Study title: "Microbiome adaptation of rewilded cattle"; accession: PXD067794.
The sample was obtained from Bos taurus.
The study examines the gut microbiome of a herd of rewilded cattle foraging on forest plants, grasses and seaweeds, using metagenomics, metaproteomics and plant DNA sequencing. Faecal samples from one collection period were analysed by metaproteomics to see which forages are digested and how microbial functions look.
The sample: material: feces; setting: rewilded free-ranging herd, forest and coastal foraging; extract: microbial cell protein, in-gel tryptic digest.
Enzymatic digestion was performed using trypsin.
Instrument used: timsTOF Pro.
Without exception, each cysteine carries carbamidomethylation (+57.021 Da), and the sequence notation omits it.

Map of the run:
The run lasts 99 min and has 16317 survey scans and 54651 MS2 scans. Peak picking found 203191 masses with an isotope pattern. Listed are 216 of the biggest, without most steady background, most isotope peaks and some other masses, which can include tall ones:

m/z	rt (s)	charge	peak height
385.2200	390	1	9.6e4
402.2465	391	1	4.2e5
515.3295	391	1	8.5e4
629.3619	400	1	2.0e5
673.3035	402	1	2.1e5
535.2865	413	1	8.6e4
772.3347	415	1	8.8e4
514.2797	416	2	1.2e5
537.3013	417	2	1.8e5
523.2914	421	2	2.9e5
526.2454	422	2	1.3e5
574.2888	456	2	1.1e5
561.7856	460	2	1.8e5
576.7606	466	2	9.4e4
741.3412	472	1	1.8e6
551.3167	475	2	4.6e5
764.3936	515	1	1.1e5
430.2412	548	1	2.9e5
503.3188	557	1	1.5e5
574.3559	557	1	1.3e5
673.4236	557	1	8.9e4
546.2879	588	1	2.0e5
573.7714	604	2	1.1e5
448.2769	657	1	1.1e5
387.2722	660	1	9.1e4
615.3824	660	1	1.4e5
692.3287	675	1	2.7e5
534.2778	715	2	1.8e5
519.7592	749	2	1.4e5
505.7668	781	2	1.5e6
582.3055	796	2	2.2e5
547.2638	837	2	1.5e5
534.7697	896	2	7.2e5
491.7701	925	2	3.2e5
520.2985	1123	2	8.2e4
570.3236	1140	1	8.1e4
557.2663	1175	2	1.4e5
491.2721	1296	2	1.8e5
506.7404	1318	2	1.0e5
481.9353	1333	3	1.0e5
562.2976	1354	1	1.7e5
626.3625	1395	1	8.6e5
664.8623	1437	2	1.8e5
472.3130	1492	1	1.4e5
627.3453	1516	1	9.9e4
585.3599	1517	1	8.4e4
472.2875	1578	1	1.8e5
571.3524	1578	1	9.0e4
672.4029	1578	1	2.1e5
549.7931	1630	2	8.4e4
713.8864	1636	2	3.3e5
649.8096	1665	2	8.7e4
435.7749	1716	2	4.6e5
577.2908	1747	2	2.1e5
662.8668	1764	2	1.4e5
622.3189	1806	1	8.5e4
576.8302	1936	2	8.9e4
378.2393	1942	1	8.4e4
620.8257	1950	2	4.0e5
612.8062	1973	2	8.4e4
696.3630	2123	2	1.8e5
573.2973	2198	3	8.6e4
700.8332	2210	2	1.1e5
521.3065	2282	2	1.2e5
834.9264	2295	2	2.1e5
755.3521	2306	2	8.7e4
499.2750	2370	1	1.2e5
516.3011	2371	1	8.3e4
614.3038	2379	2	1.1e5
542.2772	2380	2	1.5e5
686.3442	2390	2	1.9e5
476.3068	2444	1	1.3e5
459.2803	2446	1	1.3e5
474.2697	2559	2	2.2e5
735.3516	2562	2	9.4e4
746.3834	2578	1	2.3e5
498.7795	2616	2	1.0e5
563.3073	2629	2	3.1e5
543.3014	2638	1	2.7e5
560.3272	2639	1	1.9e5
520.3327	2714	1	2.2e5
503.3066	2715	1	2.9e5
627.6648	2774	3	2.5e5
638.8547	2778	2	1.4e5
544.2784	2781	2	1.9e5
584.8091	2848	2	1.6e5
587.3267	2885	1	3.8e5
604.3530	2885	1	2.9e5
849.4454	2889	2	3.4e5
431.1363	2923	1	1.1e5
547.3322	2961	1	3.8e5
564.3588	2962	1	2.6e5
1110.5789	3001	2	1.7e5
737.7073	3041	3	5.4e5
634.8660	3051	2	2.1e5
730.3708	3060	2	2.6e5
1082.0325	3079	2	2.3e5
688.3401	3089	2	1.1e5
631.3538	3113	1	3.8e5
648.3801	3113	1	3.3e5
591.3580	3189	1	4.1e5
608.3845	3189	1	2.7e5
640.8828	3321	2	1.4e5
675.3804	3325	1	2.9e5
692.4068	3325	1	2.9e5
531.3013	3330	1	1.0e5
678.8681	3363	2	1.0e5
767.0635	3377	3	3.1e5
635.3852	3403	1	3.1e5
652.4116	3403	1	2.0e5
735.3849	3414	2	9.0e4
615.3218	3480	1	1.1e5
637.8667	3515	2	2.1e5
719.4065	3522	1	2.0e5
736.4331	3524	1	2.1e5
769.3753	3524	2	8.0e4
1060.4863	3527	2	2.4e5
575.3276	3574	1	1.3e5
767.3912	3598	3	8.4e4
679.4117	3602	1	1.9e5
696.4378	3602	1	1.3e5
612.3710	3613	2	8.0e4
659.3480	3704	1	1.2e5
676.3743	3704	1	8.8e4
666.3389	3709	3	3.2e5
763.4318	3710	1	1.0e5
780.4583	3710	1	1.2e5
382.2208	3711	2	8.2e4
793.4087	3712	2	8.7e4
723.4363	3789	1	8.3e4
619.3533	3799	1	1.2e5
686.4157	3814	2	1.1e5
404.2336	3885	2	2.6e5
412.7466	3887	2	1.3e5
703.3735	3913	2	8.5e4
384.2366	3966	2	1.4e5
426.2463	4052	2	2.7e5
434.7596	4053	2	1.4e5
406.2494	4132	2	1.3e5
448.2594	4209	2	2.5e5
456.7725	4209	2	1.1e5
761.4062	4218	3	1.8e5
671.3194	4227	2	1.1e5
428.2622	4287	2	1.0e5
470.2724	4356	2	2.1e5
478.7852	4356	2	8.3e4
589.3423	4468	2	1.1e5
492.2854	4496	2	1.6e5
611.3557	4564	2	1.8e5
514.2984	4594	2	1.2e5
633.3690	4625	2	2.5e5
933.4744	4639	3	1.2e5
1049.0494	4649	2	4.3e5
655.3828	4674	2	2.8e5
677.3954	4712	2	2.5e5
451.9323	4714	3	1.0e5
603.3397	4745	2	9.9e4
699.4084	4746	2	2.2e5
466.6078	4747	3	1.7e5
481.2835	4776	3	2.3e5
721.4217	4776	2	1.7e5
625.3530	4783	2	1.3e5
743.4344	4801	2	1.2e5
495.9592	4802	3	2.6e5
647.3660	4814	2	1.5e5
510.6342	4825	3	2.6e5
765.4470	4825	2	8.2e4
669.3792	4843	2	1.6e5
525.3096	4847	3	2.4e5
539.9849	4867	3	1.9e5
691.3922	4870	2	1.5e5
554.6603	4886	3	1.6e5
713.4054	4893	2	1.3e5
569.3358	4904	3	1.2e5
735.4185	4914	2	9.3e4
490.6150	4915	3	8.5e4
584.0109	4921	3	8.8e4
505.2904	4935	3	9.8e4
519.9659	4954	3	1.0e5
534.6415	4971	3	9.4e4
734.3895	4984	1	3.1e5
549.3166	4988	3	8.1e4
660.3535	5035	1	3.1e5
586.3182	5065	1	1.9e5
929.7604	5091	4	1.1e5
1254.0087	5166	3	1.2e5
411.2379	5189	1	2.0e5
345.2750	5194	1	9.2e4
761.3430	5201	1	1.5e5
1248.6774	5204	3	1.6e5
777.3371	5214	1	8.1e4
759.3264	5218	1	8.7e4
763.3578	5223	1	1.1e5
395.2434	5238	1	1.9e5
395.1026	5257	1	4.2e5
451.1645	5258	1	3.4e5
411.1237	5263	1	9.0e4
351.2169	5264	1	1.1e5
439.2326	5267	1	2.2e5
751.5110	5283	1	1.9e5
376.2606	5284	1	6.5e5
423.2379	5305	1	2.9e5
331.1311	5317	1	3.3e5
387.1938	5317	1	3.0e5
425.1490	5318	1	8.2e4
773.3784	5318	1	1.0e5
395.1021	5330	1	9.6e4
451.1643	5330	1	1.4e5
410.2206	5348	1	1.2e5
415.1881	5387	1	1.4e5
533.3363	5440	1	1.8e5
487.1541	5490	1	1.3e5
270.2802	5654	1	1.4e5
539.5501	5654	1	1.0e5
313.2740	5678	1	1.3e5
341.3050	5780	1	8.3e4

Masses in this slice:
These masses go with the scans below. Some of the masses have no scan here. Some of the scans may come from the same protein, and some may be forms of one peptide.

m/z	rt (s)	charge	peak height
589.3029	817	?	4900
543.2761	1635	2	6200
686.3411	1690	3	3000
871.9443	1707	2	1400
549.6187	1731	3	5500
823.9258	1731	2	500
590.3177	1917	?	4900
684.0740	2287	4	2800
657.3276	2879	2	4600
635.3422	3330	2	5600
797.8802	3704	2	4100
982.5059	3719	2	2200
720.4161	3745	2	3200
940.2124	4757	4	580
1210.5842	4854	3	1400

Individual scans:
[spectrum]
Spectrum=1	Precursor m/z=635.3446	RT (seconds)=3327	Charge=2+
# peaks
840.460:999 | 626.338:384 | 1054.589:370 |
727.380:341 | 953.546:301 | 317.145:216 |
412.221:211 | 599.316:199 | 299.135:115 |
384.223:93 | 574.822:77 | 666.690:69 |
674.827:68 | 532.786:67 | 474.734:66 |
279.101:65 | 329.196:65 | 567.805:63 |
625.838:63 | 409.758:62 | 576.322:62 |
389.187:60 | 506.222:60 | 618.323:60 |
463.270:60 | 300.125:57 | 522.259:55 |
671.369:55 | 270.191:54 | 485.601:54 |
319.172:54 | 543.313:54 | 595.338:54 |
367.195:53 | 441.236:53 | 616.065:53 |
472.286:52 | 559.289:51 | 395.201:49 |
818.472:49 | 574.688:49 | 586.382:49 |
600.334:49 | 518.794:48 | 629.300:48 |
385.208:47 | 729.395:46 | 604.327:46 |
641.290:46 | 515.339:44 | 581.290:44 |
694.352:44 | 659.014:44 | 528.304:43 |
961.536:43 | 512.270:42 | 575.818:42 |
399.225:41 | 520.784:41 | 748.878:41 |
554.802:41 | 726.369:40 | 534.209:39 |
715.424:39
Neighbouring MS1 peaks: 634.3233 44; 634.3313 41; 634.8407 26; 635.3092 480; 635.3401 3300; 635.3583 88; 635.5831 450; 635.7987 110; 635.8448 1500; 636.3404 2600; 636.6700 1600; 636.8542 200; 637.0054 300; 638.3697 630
Suggested sequence: ATSGLLGAHASAIT, probable, 85%
Explained peaks: 599.316 = y(6) | 727.380 = y(8) | 840.460 = y(9) | 953.546 = y(10) | 317.145 = b(4) | 543.313 = b(6) | 600.334 = b(7) | 671.369 = b(8) | 575.818 = b(13)++ | 299.135 = b(4)-H2O | 412.221 = b(5)-H2O | 626.338 = parent-H2O++

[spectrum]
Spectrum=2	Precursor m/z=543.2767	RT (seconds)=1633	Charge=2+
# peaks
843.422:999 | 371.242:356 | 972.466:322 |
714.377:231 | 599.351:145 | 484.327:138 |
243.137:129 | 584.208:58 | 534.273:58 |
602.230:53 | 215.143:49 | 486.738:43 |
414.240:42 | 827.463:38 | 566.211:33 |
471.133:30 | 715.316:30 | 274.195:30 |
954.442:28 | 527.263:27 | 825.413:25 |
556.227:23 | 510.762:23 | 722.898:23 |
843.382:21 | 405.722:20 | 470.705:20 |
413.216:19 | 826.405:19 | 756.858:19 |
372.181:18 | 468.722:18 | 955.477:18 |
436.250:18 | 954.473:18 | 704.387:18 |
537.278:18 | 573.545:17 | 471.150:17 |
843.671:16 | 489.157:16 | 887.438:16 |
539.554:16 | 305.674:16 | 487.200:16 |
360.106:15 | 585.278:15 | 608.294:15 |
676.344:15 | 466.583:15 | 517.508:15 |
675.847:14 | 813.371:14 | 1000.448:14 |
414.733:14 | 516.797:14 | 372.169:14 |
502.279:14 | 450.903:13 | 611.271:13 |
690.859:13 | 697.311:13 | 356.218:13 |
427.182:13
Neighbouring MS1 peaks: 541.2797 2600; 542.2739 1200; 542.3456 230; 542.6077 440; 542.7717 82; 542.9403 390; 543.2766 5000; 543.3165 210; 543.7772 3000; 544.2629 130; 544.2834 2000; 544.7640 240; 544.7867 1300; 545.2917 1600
Suggested sequence: IEEDDIPVR, secure, 99%
Explained peaks: 371.242 = y(3) | 484.327 = y(4) | 599.351 = y(5) | 714.377 = y(6) | 843.422 = y(7) | 972.466 = y(8) | 486.738 = y(8)++ | 243.137 = b(2) | 372.181 = b(3) | 487.200 = b(4) | 602.230 = b(5) | 715.316 = b(6) | 825.413 = y(7)-H2O | 826.405 = y(7)-NH3 | 413.216 = y(7)-H2O++ | 954.442 = y(8)-H2O | 697.311 = b(6)-H2O | 215.143 = a(2) | 534.273 = parent-H2O++ | 360.106 = EDD internal

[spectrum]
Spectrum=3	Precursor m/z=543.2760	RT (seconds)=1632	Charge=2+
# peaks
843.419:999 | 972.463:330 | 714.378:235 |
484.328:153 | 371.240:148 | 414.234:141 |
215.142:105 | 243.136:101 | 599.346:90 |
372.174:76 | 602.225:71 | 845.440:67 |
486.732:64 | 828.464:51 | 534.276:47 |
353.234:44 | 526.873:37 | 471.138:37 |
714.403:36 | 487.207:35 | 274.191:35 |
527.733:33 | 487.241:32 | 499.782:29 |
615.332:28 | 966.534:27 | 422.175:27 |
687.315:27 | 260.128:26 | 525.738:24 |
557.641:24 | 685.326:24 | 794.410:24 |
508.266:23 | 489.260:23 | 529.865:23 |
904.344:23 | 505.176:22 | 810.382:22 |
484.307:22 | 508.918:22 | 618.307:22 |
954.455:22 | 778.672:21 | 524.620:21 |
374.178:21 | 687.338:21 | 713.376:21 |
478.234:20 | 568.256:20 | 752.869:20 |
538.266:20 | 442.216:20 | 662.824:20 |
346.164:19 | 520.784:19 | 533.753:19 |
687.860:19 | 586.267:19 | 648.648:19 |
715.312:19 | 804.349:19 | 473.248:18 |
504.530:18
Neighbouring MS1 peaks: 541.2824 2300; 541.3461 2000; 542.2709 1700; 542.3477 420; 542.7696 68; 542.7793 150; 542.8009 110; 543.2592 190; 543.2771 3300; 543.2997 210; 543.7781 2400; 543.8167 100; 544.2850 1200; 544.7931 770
The same precursor as scan 2 and at about the same time. Recurring here: that scan's b(6), y(3), y(4), y(5), y(6), y(7), y(8) and y(8)++.
Suggested sequence: IEEDDIPVR, secure, 99%
Explained peaks: 274.191 = y(2) | 371.240 = y(3) | 484.328 = y(4) | 599.346 = y(5) | 714.378 = y(6) | 843.419 = y(7) | 972.463 = y(8) | 486.732 = y(8)++ | 243.136 = b(2) | 372.174 = b(3) | 487.207 = b(4) | 602.225 = b(5) | 715.312 = b(6) | 954.455 = y(8)-H2O | 215.142 = a(2) | 687.315 = a(6) | 534.276 = parent-H2O++

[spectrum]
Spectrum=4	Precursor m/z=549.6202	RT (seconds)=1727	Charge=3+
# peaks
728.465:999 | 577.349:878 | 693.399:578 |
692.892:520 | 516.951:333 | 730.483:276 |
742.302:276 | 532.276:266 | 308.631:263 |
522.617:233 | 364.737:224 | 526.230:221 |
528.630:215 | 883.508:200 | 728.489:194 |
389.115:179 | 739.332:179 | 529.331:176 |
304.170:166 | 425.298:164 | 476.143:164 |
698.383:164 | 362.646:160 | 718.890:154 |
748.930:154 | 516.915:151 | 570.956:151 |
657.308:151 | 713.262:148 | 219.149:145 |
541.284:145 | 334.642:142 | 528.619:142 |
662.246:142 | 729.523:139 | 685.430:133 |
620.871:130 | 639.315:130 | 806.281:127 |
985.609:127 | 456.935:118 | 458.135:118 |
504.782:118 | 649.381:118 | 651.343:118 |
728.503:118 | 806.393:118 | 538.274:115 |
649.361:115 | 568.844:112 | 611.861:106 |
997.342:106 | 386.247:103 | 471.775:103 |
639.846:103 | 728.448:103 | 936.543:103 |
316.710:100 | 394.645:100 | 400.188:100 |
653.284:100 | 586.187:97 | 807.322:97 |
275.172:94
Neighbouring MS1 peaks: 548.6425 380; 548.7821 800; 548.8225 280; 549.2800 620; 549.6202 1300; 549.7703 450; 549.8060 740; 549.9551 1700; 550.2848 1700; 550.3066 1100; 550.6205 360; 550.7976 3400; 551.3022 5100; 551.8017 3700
Suggested sequence: DM[Oxidation]SGSPASGIPVKVSAK, probable, 90%
Explained peaks: 728.465 = y(7) | 364.737 = y(7)++ | 985.609 = y(10) | 577.349 = y(12)++ | 620.871 = y(13)++ | 649.381 = y(14)++ | 692.892 = y(15)++ | 662.246 = b(7) | 386.247 = y(4)-H2O | 568.844 = y(12)-NH3++ | 611.861 = y(13)-H2O++ | 389.115 = b(4)-H2O | 476.143 = b(5)-H2O | 742.302 = b(9)-CH4SO | 693.399 = y(15)++ isotope

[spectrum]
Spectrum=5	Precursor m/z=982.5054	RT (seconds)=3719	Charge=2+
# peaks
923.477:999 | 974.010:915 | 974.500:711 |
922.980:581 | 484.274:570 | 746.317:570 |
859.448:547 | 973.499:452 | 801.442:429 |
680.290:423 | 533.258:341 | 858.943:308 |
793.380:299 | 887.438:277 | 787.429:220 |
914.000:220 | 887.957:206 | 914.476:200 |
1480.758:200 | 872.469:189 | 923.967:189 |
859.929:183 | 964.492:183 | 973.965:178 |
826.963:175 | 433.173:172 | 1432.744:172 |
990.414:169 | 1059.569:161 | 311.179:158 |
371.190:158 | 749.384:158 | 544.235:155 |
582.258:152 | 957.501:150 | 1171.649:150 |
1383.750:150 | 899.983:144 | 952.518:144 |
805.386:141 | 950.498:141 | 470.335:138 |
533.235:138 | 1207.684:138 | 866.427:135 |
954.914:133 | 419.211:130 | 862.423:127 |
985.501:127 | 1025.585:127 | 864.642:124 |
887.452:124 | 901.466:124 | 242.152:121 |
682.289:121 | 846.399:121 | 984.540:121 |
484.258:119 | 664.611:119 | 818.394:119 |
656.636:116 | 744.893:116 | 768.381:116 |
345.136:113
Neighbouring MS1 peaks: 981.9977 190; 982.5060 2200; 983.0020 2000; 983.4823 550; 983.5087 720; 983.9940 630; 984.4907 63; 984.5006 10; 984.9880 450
Suggested sequence: LQLEPGKEYLIM[Oxidation]GLDGAT, secure, 99%
Explained peaks: 533.258 = y(6) | 680.290 = y(7) | 793.380 = y(8) | 1480.758 = y(14) | 805.386 = y(15)++ | 242.152 = b(2) | 484.274 = b(4) | 1171.649 = b(10) | 744.893 = b(13)++ | 801.442 = b(14)++ | 858.943 = b(15)++ | 887.452 = b(16)++ | 922.980 = b(17)++ | 345.136 = y(4)-H2O | 914.476 = b(17)-NH3++ | 973.499 = parent-H2O++ | 974.010 = parent-NH3++ | 433.173 = M[Oxidation]GLD internal | 859.448 = b(15)++ isotope | 887.957 = b(16)++ isotope | 923.477 = b(17)++ isotope

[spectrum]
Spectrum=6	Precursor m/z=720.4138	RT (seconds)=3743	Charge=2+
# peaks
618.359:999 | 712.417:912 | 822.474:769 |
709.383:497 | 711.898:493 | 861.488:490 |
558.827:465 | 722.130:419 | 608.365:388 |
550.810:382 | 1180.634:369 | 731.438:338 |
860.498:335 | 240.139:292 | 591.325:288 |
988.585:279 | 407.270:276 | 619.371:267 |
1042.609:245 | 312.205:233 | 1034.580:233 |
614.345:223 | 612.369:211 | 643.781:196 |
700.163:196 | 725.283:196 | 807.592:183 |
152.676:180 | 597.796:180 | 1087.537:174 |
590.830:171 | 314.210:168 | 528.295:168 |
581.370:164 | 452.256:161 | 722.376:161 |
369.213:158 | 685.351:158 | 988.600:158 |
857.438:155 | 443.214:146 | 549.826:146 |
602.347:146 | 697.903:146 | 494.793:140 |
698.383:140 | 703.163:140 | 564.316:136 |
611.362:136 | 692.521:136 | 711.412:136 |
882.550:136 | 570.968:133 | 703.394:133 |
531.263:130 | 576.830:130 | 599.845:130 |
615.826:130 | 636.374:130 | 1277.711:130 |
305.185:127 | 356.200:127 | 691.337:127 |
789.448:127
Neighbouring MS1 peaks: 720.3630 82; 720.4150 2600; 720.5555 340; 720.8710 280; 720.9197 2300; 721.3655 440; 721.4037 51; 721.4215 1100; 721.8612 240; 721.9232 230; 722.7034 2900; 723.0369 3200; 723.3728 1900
Suggested sequence: [Gln->pyro-Glu]-QLVQKELPNFLK, secure, 99%
Explained peaks: 407.270 = y(3) | 618.359 = y(5) | 731.438 = y(6) | 860.498 = y(7) | 988.585 = y(8) | 494.793 = y(8)++ | 558.827 = y(9)++ | 608.365 = y(10)++ | 452.256 = b(4) | 709.383 = b(6) | 822.474 = b(7) | 1180.634 = b(10) | 590.830 = b(10)++ | 549.826 = y(9)-H2O++ | 599.845 = y(10)-NH3++ | 711.412 = parent-H2O++ | 711.898 = parent-NH3++

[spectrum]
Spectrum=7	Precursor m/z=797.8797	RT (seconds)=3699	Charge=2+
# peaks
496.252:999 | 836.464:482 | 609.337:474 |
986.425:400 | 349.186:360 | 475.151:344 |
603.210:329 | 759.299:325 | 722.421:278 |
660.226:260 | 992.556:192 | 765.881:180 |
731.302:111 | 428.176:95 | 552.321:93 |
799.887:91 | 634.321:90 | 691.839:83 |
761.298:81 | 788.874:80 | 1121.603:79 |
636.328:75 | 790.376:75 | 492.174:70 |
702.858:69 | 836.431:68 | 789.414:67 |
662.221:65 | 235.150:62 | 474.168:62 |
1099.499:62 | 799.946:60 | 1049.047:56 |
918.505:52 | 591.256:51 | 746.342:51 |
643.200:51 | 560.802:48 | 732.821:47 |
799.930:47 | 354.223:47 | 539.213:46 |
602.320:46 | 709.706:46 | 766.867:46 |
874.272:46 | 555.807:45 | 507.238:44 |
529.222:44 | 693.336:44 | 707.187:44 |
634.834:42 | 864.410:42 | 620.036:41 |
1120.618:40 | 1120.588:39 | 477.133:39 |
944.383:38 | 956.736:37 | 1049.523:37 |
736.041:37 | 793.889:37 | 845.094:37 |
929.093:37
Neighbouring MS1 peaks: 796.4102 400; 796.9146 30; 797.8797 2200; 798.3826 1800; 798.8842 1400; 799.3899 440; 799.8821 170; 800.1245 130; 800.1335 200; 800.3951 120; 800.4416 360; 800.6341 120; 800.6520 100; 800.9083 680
Suggested sequence: [Gln->pyro-Glu]-QTDM[Oxidation]QGVNLLFSSR, secure, 99%
Explained peaks: 349.186 = y(3) | 496.252 = y(4) | 609.337 = y(5) | 722.421 = y(6) | 836.464 = y(7) | 992.556 = y(9) | 1120.618 = y(10) | 634.321 = y(11)++ | 691.839 = y(12)++ | 475.151 = b(4) | 603.210 = b(5) | 660.226 = b(6) | 759.299 = b(7) | 986.425 = b(9) | 918.505 = y(8)-NH3 | 539.213 = b(5)-CH4SO | 643.200 = b(6)-NH3 | 731.302 = a(7) | 765.881 = parent-CH4SO++ | 788.874 = parent-H2O++ | 492.174 = TDM[Oxidation]Q internal

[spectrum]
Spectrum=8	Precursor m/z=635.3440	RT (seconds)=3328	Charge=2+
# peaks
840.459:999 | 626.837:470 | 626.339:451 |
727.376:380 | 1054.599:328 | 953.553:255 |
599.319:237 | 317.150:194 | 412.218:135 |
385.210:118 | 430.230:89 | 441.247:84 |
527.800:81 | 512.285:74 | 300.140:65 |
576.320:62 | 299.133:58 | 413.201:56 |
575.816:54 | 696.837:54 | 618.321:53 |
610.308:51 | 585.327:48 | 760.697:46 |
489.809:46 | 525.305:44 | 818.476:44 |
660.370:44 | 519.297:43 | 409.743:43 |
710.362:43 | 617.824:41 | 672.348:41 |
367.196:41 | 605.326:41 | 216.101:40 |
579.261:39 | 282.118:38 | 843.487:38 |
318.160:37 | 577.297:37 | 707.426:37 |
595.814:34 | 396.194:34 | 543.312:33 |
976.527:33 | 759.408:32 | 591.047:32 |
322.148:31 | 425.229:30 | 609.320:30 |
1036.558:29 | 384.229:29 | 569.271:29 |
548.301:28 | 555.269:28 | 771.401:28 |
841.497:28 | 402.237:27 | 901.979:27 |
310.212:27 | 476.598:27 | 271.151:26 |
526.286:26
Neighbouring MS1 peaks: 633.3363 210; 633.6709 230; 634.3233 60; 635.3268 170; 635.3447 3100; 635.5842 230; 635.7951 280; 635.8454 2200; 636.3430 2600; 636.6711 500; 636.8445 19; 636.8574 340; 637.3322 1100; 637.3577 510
Same precursor as scan 1 and at about the same time. The peaks in common include scan 1's b(4), b(6), b(13)++, y(6), y(8), y(9) and y(10).
Suggested sequence: ATSGLLGAHASAIT, favoured, 80%
Explained peaks: 599.319 = y(6) | 727.376 = y(8) | 840.459 = y(9) | 953.553 = y(10) | 317.150 = b(4) | 430.230 = b(5) | 543.312 = b(6) | 575.816 = b(13)++ | 299.133 = b(4)-H2O | 412.218 = b(5)-H2O | 525.305 = b(6)-H2O | 402.237 = a(5) | 626.339 = parent-H2O++ | 626.837 = parent-NH3++ | 576.320 = b(13)++ isotope

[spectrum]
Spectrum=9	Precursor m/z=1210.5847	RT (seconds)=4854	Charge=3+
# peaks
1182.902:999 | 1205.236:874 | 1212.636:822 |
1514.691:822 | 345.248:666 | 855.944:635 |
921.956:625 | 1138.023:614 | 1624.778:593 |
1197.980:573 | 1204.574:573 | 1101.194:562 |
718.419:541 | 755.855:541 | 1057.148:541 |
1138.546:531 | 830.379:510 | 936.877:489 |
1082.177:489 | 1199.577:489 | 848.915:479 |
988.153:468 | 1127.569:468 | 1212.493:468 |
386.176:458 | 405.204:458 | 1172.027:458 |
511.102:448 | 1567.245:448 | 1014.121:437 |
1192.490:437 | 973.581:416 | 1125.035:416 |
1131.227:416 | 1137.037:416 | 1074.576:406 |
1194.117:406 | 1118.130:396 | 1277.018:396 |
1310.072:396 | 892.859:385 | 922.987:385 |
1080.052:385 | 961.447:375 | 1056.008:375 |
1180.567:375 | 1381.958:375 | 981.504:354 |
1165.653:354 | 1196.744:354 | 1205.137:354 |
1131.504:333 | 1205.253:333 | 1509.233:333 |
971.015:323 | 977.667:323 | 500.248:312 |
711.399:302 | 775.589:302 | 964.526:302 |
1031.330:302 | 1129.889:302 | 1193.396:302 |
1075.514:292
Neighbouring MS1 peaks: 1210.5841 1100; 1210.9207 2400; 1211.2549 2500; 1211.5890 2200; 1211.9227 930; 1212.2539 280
Suggested sequence: NEAAINEIM[Oxidation]EDLDTNVDKQLSFEEFIM[Oxidation]LVAR, uncertain, 60%
Explained peaks: 971.015 = y(16)++ | 1509.233 = y(25)++ | 1131.504 = b(10) | 1137.037 = b(20)++ | 1127.569 = y(19)-NH3++ | 1204.574 = parent-H2O+++

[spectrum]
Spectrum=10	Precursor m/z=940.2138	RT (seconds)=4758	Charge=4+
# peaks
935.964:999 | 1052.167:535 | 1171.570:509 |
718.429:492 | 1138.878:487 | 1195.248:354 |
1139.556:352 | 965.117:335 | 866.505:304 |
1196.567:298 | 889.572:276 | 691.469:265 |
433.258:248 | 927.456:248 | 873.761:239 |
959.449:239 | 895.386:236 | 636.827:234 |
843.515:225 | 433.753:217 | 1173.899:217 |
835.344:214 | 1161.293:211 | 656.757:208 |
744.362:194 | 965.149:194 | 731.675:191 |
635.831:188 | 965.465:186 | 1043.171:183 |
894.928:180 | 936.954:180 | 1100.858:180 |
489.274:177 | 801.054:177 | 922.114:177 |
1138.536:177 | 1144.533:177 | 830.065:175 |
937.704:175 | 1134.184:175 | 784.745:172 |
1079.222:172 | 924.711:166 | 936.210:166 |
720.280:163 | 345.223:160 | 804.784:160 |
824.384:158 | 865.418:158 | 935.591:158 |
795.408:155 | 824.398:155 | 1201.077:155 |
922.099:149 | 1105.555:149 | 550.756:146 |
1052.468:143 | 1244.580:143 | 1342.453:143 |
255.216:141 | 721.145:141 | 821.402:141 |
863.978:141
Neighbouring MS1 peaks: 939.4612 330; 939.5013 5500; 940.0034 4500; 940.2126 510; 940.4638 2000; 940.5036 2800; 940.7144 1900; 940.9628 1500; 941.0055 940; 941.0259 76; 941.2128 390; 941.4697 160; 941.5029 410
Suggested sequence: KNEAAINEIM[Oxidation]EDLDTNVDKQLSFEEFIM[Oxidation]LVAR, probable, 90%
Explained peaks: 345.223 = y(3) | 718.429 = y(6) | 433.258 = y(7)++ | 635.831 = y(10)++ | 863.978 = y(14)++ | 795.408 = y(20)+++ | 744.362 = b(13)++ | 1144.533 = b(20)++ | 1201.077 = b(21)++ | 801.054 = b(21)+++ | 1244.580 = b(22)++ | 830.065 = b(22)+++ | 922.099 = b(24)+++ | 965.117 = b(25)+++ | 1100.858 = b(28)+++ | 1138.536 = b(29)+++ | 1171.570 = b(30)+++ | 1195.248 = b(31)+++ | 1105.555 = y(9)-H2O | 935.964 = parent-NH3++++ | 936.210 = parent-NH3++++ isotope | 1138.878 = b(29)+++ isotope

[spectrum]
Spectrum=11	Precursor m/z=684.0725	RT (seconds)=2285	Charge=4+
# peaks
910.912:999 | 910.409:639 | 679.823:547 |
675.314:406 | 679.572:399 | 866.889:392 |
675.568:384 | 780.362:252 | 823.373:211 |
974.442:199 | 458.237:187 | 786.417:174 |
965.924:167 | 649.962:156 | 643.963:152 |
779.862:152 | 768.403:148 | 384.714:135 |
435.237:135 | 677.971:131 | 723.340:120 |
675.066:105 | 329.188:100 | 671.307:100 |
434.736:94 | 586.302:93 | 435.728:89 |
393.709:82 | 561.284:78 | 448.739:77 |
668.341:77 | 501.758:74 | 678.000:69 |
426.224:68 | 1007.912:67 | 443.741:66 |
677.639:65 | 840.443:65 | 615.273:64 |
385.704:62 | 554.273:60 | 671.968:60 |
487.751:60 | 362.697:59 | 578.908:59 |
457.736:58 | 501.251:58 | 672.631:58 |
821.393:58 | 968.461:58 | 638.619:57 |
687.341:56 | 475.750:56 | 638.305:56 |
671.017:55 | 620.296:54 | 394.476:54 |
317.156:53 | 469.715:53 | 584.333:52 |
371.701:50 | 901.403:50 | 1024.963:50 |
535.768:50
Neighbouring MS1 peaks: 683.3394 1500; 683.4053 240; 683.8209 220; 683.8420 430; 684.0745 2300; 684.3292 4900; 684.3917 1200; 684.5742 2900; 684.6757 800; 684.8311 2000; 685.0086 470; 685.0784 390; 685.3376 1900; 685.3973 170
Suggested sequence: WKVDGVTQSSSNFQNSFTDQDSKK, probable, 90%
Explained peaks: 821.393 = y(7) | 968.461 = y(8) | 779.862 = y(13)++ | 823.373 = y(14)++ | 866.889 = y(15)++ | 910.409 = y(16)++ | 974.442 = y(17)++ | 649.962 = y(17)+++ | 1024.963 = y(18)++ | 586.302 = b(5) | 786.417 = b(7) | 393.709 = b(7)++ | 457.736 = b(8)++ | 501.251 = b(9)++ | 901.403 = y(16)-H2O++ | 965.924 = y(17)-NH3++ | 668.341 = b(6)-NH3 | 768.403 = b(7)-H2O | 448.739 = b(8)-H2O++ | 535.768 = b(10)-H2O++ | 679.572 = parent-H2O++++ | 679.823 = parent-NH3++++ | 780.362 = y(13)++ isotope | 910.912 = y(16)++ isotope

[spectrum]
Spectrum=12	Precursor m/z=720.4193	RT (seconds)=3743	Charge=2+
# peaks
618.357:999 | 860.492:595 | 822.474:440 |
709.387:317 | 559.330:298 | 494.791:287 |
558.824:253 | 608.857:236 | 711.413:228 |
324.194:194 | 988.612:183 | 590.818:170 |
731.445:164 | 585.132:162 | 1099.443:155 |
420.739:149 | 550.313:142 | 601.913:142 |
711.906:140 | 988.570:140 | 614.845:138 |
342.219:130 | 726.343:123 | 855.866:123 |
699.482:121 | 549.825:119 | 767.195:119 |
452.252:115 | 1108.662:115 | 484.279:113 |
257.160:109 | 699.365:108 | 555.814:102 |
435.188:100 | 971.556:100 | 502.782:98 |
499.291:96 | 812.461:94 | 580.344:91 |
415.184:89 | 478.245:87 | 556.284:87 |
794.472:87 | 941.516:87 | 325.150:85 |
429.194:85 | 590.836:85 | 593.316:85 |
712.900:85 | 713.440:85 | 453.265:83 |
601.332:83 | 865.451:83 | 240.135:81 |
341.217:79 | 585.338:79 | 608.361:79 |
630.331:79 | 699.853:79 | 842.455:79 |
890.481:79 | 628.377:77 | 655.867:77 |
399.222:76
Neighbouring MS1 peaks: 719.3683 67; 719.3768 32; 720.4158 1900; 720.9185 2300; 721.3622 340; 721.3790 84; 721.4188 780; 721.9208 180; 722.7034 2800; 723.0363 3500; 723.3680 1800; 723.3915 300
The same precursor as scan 6 and at about the same time. The peaks in common include that scan's b(10)++, y(5), y(6), y(7), y(8), y(8)++, y(9)++ and y(10)++.
Suggested sequence: [Gln->pyro-Glu]-QLVQKELPNFLK, secure, 99%
Explained peaks: 618.357 = y(5) | 731.445 = y(6) | 860.492 = y(7) | 988.570 = y(8) | 494.791 = y(8)++ | 558.824 = y(9)++ | 608.361 = y(10)++ | 324.194 = b(3) | 452.252 = b(4) | 580.344 = b(5) | 709.387 = b(6) | 822.474 = b(7) | 590.818 = b(10)++ | 601.332 = y(5)-NH3 | 971.556 = y(8)-NH3 | 549.825 = y(9)-H2O++ | 550.313 = y(9)-NH3++ | 794.472 = a(7) | 711.413 = parent-H2O++ | 711.906 = parent-NH3++ | 257.160 = QK internal | 341.217 = LVQ internal | 499.291 = QKEL internal | 559.330 = y(9)++ isotope

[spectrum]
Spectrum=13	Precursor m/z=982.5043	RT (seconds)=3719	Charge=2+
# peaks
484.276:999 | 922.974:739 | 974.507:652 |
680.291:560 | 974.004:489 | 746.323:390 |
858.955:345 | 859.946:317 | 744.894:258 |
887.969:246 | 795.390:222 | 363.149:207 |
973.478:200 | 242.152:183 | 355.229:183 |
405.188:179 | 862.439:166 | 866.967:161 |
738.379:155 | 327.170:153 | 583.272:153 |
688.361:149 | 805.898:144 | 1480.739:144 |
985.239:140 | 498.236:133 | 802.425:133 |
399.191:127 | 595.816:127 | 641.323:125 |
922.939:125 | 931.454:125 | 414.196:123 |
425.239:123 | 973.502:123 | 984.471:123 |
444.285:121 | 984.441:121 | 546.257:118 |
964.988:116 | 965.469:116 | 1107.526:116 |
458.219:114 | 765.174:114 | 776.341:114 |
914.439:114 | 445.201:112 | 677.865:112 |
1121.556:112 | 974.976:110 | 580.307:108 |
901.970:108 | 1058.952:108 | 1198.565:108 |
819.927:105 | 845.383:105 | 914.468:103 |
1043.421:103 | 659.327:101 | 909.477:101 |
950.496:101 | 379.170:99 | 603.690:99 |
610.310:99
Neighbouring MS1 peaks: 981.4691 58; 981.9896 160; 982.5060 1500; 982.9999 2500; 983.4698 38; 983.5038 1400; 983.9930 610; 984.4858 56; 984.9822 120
The same precursor as scan 5 and at about the same time. The peaks in common include that scan's b(2), b(4), b(13)++, b(15)++, b(17)++, y(7) and y(14).
Suggested sequence: LQLEPGKEYLIM[Oxidation]GLDGAT, probable, 95%
Explained peaks: 363.149 = y(4) | 680.291 = y(7) | 1198.565 = y(11) | 1480.739 = y(14) | 242.152 = b(2) | 355.229 = b(3) | 484.276 = b(4) | 744.894 = b(13)++ | 858.955 = b(15)++ | 922.974 = b(17)++ | 458.219 = y(5)-H2O | 914.468 = b(17)-NH3++ | 973.502 = parent-H2O++ | 974.004 = parent-NH3++ | 688.361 = PGKEYL internal | 974.507 = parent-NH3++ isotope

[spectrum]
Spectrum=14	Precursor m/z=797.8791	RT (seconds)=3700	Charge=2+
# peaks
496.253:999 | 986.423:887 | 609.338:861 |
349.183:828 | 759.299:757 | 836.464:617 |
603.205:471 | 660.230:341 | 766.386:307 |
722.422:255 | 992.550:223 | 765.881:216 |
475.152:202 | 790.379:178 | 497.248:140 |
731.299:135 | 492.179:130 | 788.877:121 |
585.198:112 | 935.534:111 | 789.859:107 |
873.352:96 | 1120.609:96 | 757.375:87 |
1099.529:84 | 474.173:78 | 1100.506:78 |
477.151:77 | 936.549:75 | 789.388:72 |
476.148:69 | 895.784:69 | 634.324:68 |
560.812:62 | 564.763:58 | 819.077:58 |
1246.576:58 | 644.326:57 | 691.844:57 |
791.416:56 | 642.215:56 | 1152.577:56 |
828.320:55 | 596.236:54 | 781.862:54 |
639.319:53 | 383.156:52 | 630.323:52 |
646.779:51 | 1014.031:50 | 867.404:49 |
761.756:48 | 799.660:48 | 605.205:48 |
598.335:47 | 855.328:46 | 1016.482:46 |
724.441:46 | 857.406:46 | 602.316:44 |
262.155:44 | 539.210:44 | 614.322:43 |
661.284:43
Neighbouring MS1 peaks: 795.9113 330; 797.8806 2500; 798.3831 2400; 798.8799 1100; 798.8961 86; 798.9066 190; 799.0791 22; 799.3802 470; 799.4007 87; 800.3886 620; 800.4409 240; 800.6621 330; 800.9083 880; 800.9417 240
The same precursor as scan 7 and at about the same time. Recurring here: that scan's y(4), y(5), y(6), y(7), y(9), y(10), y(11)++ and y(12)++.
Suggested sequence: [Gln->pyro-Glu]-QTDM[Oxidation]QGVNLLFSSR, secure, 99%
Explained peaks: 262.155 = y(2) | 349.183 = y(3) | 496.253 = y(4) | 609.338 = y(5) | 722.422 = y(6) | 836.464 = y(7) | 935.534 = y(8) | 992.550 = y(9) | 1120.609 = y(10) | 560.812 = y(10)++ | 634.324 = y(11)++ | 691.844 = y(12)++ | 475.152 = b(4) | 603.205 = b(5) | 660.230 = b(6) | 759.299 = b(7) | 873.352 = b(8) | 986.423 = b(9) | 1099.529 = b(10) | 1246.576 = b(11) | 539.210 = b(5)-CH4SO | 585.198 = b(5)-H2O | 596.236 = b(6)-CH4SO | 642.215 = b(6)-H2O | 855.328 = b(8)-H2O | 765.881 = parent-CH4SO++ | 788.877 = parent-H2O++ | 492.179 = TDM[Oxidation]Q internal | 766.386 = parent-CH4SO++ isotope

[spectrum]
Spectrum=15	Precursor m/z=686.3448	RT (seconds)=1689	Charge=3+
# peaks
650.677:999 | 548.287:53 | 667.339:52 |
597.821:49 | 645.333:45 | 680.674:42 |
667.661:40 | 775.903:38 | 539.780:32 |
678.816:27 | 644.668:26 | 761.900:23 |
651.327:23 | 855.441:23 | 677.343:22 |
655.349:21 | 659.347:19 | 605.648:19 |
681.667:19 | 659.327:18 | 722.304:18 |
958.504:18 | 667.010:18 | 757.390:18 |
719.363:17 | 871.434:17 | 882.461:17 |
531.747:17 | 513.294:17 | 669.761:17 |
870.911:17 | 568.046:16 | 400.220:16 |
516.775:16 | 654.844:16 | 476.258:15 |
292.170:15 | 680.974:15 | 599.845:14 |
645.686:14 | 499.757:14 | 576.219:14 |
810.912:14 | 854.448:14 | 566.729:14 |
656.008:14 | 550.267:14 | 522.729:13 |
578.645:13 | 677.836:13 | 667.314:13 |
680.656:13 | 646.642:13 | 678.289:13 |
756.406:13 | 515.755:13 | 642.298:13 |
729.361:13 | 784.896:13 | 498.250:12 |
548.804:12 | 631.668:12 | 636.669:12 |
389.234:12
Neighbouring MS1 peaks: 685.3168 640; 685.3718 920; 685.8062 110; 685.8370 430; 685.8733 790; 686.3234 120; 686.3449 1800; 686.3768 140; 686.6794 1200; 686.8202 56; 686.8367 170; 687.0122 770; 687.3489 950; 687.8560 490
Suggested sequence: GSVFLRNPSHVNELCSP[Oxidation]K, outside chance, 30%
Explained peaks: 550.267 = y(9)++ | 642.298 = y(11)++ | 667.339 = y(17)+++ | 958.504 = b(9) | 548.287 = b(10)++ | 597.821 = b(11)++ | 654.844 = b(12)++ | 719.363 = b(13)++ | 775.903 = b(14)++ | 756.406 = b(7)-H2O | 757.390 = b(7)-NH3 | 854.448 = b(8)-NH3 | 539.780 = b(10)-NH3++ | 680.674 = parent-NH3+++ | 655.349 = b(12)++ isotope

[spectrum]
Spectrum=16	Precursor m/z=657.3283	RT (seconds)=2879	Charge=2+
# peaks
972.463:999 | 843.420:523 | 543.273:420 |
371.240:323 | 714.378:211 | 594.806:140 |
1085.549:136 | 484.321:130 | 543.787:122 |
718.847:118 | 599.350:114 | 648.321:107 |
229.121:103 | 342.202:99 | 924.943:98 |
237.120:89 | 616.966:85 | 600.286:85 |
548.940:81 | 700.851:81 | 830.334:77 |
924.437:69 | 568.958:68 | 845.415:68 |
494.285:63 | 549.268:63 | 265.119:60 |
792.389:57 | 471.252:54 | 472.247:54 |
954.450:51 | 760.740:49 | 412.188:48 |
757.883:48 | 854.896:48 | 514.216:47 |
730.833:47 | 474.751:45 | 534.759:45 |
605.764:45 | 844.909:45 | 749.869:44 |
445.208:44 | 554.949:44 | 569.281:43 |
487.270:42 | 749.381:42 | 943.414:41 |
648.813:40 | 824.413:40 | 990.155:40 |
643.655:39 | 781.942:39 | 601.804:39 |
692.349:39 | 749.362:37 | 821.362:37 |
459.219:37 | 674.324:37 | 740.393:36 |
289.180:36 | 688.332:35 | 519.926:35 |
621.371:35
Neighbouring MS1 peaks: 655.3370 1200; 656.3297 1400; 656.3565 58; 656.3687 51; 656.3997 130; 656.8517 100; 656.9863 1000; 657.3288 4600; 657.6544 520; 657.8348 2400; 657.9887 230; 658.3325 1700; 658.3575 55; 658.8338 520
Compared with scan 2, this peptide measures about 228.10 Da heavier. The peaks in common include scan 2's y(3), y(4), y(5), y(6), y(7) and y(8). Moved by the same mass: that scan's b(3) to 600.286 (b(5) here), b(5) to 830.334 (b(7) here), b(6) to 943.414 (b(8) here).
Suggested sequence: DLIEEDDIPVR, secure, 99%
Explained peaks: 371.240 = y(3) | 484.321 = y(4) | 599.350 = y(5) | 714.378 = y(6) | 843.420 = y(7) | 972.463 = y(8) | 1085.549 = y(9) | 543.273 = y(9)++ | 229.121 = b(2) | 342.202 = b(3) | 600.286 = b(5) | 830.334 = b(7) | 943.414 = b(8) | 954.450 = y(8)-H2O | 534.759 = y(9)-NH3++ | 648.321 = parent-H2O++ | 648.813 = parent-NH3++

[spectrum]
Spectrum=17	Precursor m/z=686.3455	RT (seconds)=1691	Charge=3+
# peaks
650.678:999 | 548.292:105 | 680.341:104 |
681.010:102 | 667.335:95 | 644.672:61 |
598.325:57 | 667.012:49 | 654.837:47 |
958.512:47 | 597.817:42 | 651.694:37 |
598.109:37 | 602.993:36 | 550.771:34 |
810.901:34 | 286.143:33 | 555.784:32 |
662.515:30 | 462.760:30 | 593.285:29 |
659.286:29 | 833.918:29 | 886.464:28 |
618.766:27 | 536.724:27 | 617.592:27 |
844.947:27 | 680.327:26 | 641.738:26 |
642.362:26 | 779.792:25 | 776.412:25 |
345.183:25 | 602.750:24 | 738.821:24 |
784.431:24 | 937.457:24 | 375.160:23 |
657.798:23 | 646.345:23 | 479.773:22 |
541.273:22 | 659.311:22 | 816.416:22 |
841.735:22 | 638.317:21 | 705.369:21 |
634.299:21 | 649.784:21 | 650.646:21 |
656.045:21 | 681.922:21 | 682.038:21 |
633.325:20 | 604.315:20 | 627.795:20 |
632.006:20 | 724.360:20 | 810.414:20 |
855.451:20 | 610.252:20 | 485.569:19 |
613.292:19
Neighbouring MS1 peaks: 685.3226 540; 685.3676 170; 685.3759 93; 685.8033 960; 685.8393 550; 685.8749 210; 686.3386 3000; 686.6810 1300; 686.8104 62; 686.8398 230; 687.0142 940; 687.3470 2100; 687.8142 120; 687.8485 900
Suggested sequence: none found

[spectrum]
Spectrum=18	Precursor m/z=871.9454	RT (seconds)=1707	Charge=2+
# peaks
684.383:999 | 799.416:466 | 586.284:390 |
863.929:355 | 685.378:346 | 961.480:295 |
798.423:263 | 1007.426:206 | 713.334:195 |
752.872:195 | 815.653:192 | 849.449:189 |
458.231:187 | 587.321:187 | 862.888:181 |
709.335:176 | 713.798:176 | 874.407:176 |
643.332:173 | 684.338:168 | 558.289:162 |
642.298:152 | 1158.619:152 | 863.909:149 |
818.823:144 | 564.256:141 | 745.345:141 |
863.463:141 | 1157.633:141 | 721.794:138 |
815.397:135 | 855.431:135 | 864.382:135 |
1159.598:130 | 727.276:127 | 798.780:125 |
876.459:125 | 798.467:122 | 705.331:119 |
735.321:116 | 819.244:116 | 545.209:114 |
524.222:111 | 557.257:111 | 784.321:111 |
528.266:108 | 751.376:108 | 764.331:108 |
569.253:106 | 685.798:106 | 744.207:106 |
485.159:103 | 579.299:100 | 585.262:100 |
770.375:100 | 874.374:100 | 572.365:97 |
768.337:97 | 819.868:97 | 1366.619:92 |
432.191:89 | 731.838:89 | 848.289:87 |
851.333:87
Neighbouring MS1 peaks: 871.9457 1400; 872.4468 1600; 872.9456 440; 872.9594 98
Suggested sequence: LQTDQPVYNPGQQVR, secure, 99%
Explained peaks: 587.321 = y(5) | 684.383 = y(6) | 798.423 = y(7) | 961.480 = y(8) | 579.299 = y(10)++ | 643.332 = y(11)++ | 751.376 = y(13)++ | 815.397 = y(14)++ | 458.231 = b(4) | 586.284 = b(5) | 569.253 = b(5)-NH3 | 558.289 = a(5) | 432.191 = YNPG internal

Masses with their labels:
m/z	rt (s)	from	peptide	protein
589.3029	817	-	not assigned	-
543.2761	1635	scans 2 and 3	IEEDDIPVR	C4
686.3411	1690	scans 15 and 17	GSVFLRNPSHVNELCSP[Oxidation]K (only a guess)	C4, if the peptide is right
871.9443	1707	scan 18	LQTDQPVYNPGQQVR	a variant or close relative of C4
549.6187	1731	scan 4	DM[Oxidation]SGSPASGIPVKVSAK	a variant or close relative of C4
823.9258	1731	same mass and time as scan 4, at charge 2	DM[Oxidation]SGSPASGIPVKVSAK	a variant or close relative of C4
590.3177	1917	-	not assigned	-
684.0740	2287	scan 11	WKVDGVTQSSSNFQNSFTDQDSKK	IGK
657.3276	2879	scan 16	DLIEEDDIPVR	C4
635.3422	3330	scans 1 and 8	ATSGLLGAHASAIT	a variant or close relative of C4
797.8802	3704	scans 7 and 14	[Gln->pyro-Glu]-QTDM[Oxidation]QGVNLLFSSR	C4
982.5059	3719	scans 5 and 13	LQLEPGKEYLIM[Oxidation]GLDGAT	C4
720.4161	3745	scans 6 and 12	[Gln->pyro-Glu]-QLVQKELPNFLK	S100A9
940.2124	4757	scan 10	KNEAAINEIM[Oxidation]EDLDTNVDKQLSFEEFIM[Oxidation]LVAR	S100A9
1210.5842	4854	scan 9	NEAAINEIM[Oxidation]EDLDTNVDKQLSFEEFIM[Oxidation]LVAR (uncertain)	S100A9, if the peptide is right

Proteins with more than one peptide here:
- Scans 1, 2, 3, 4, 5, 7, 13, 14, 16 and 18: 7 peptides of Complement C4 (C4, P01030) or of its close relatives. Scans 8 and 15 may belong here too.
- Scans 6, 10 and 12: 2 peptides of Protein S100-A9 (S100A9, P28783). These scans cover residues 39-50 and 54-85 of its 156 residues. Scan 9 may belong here too.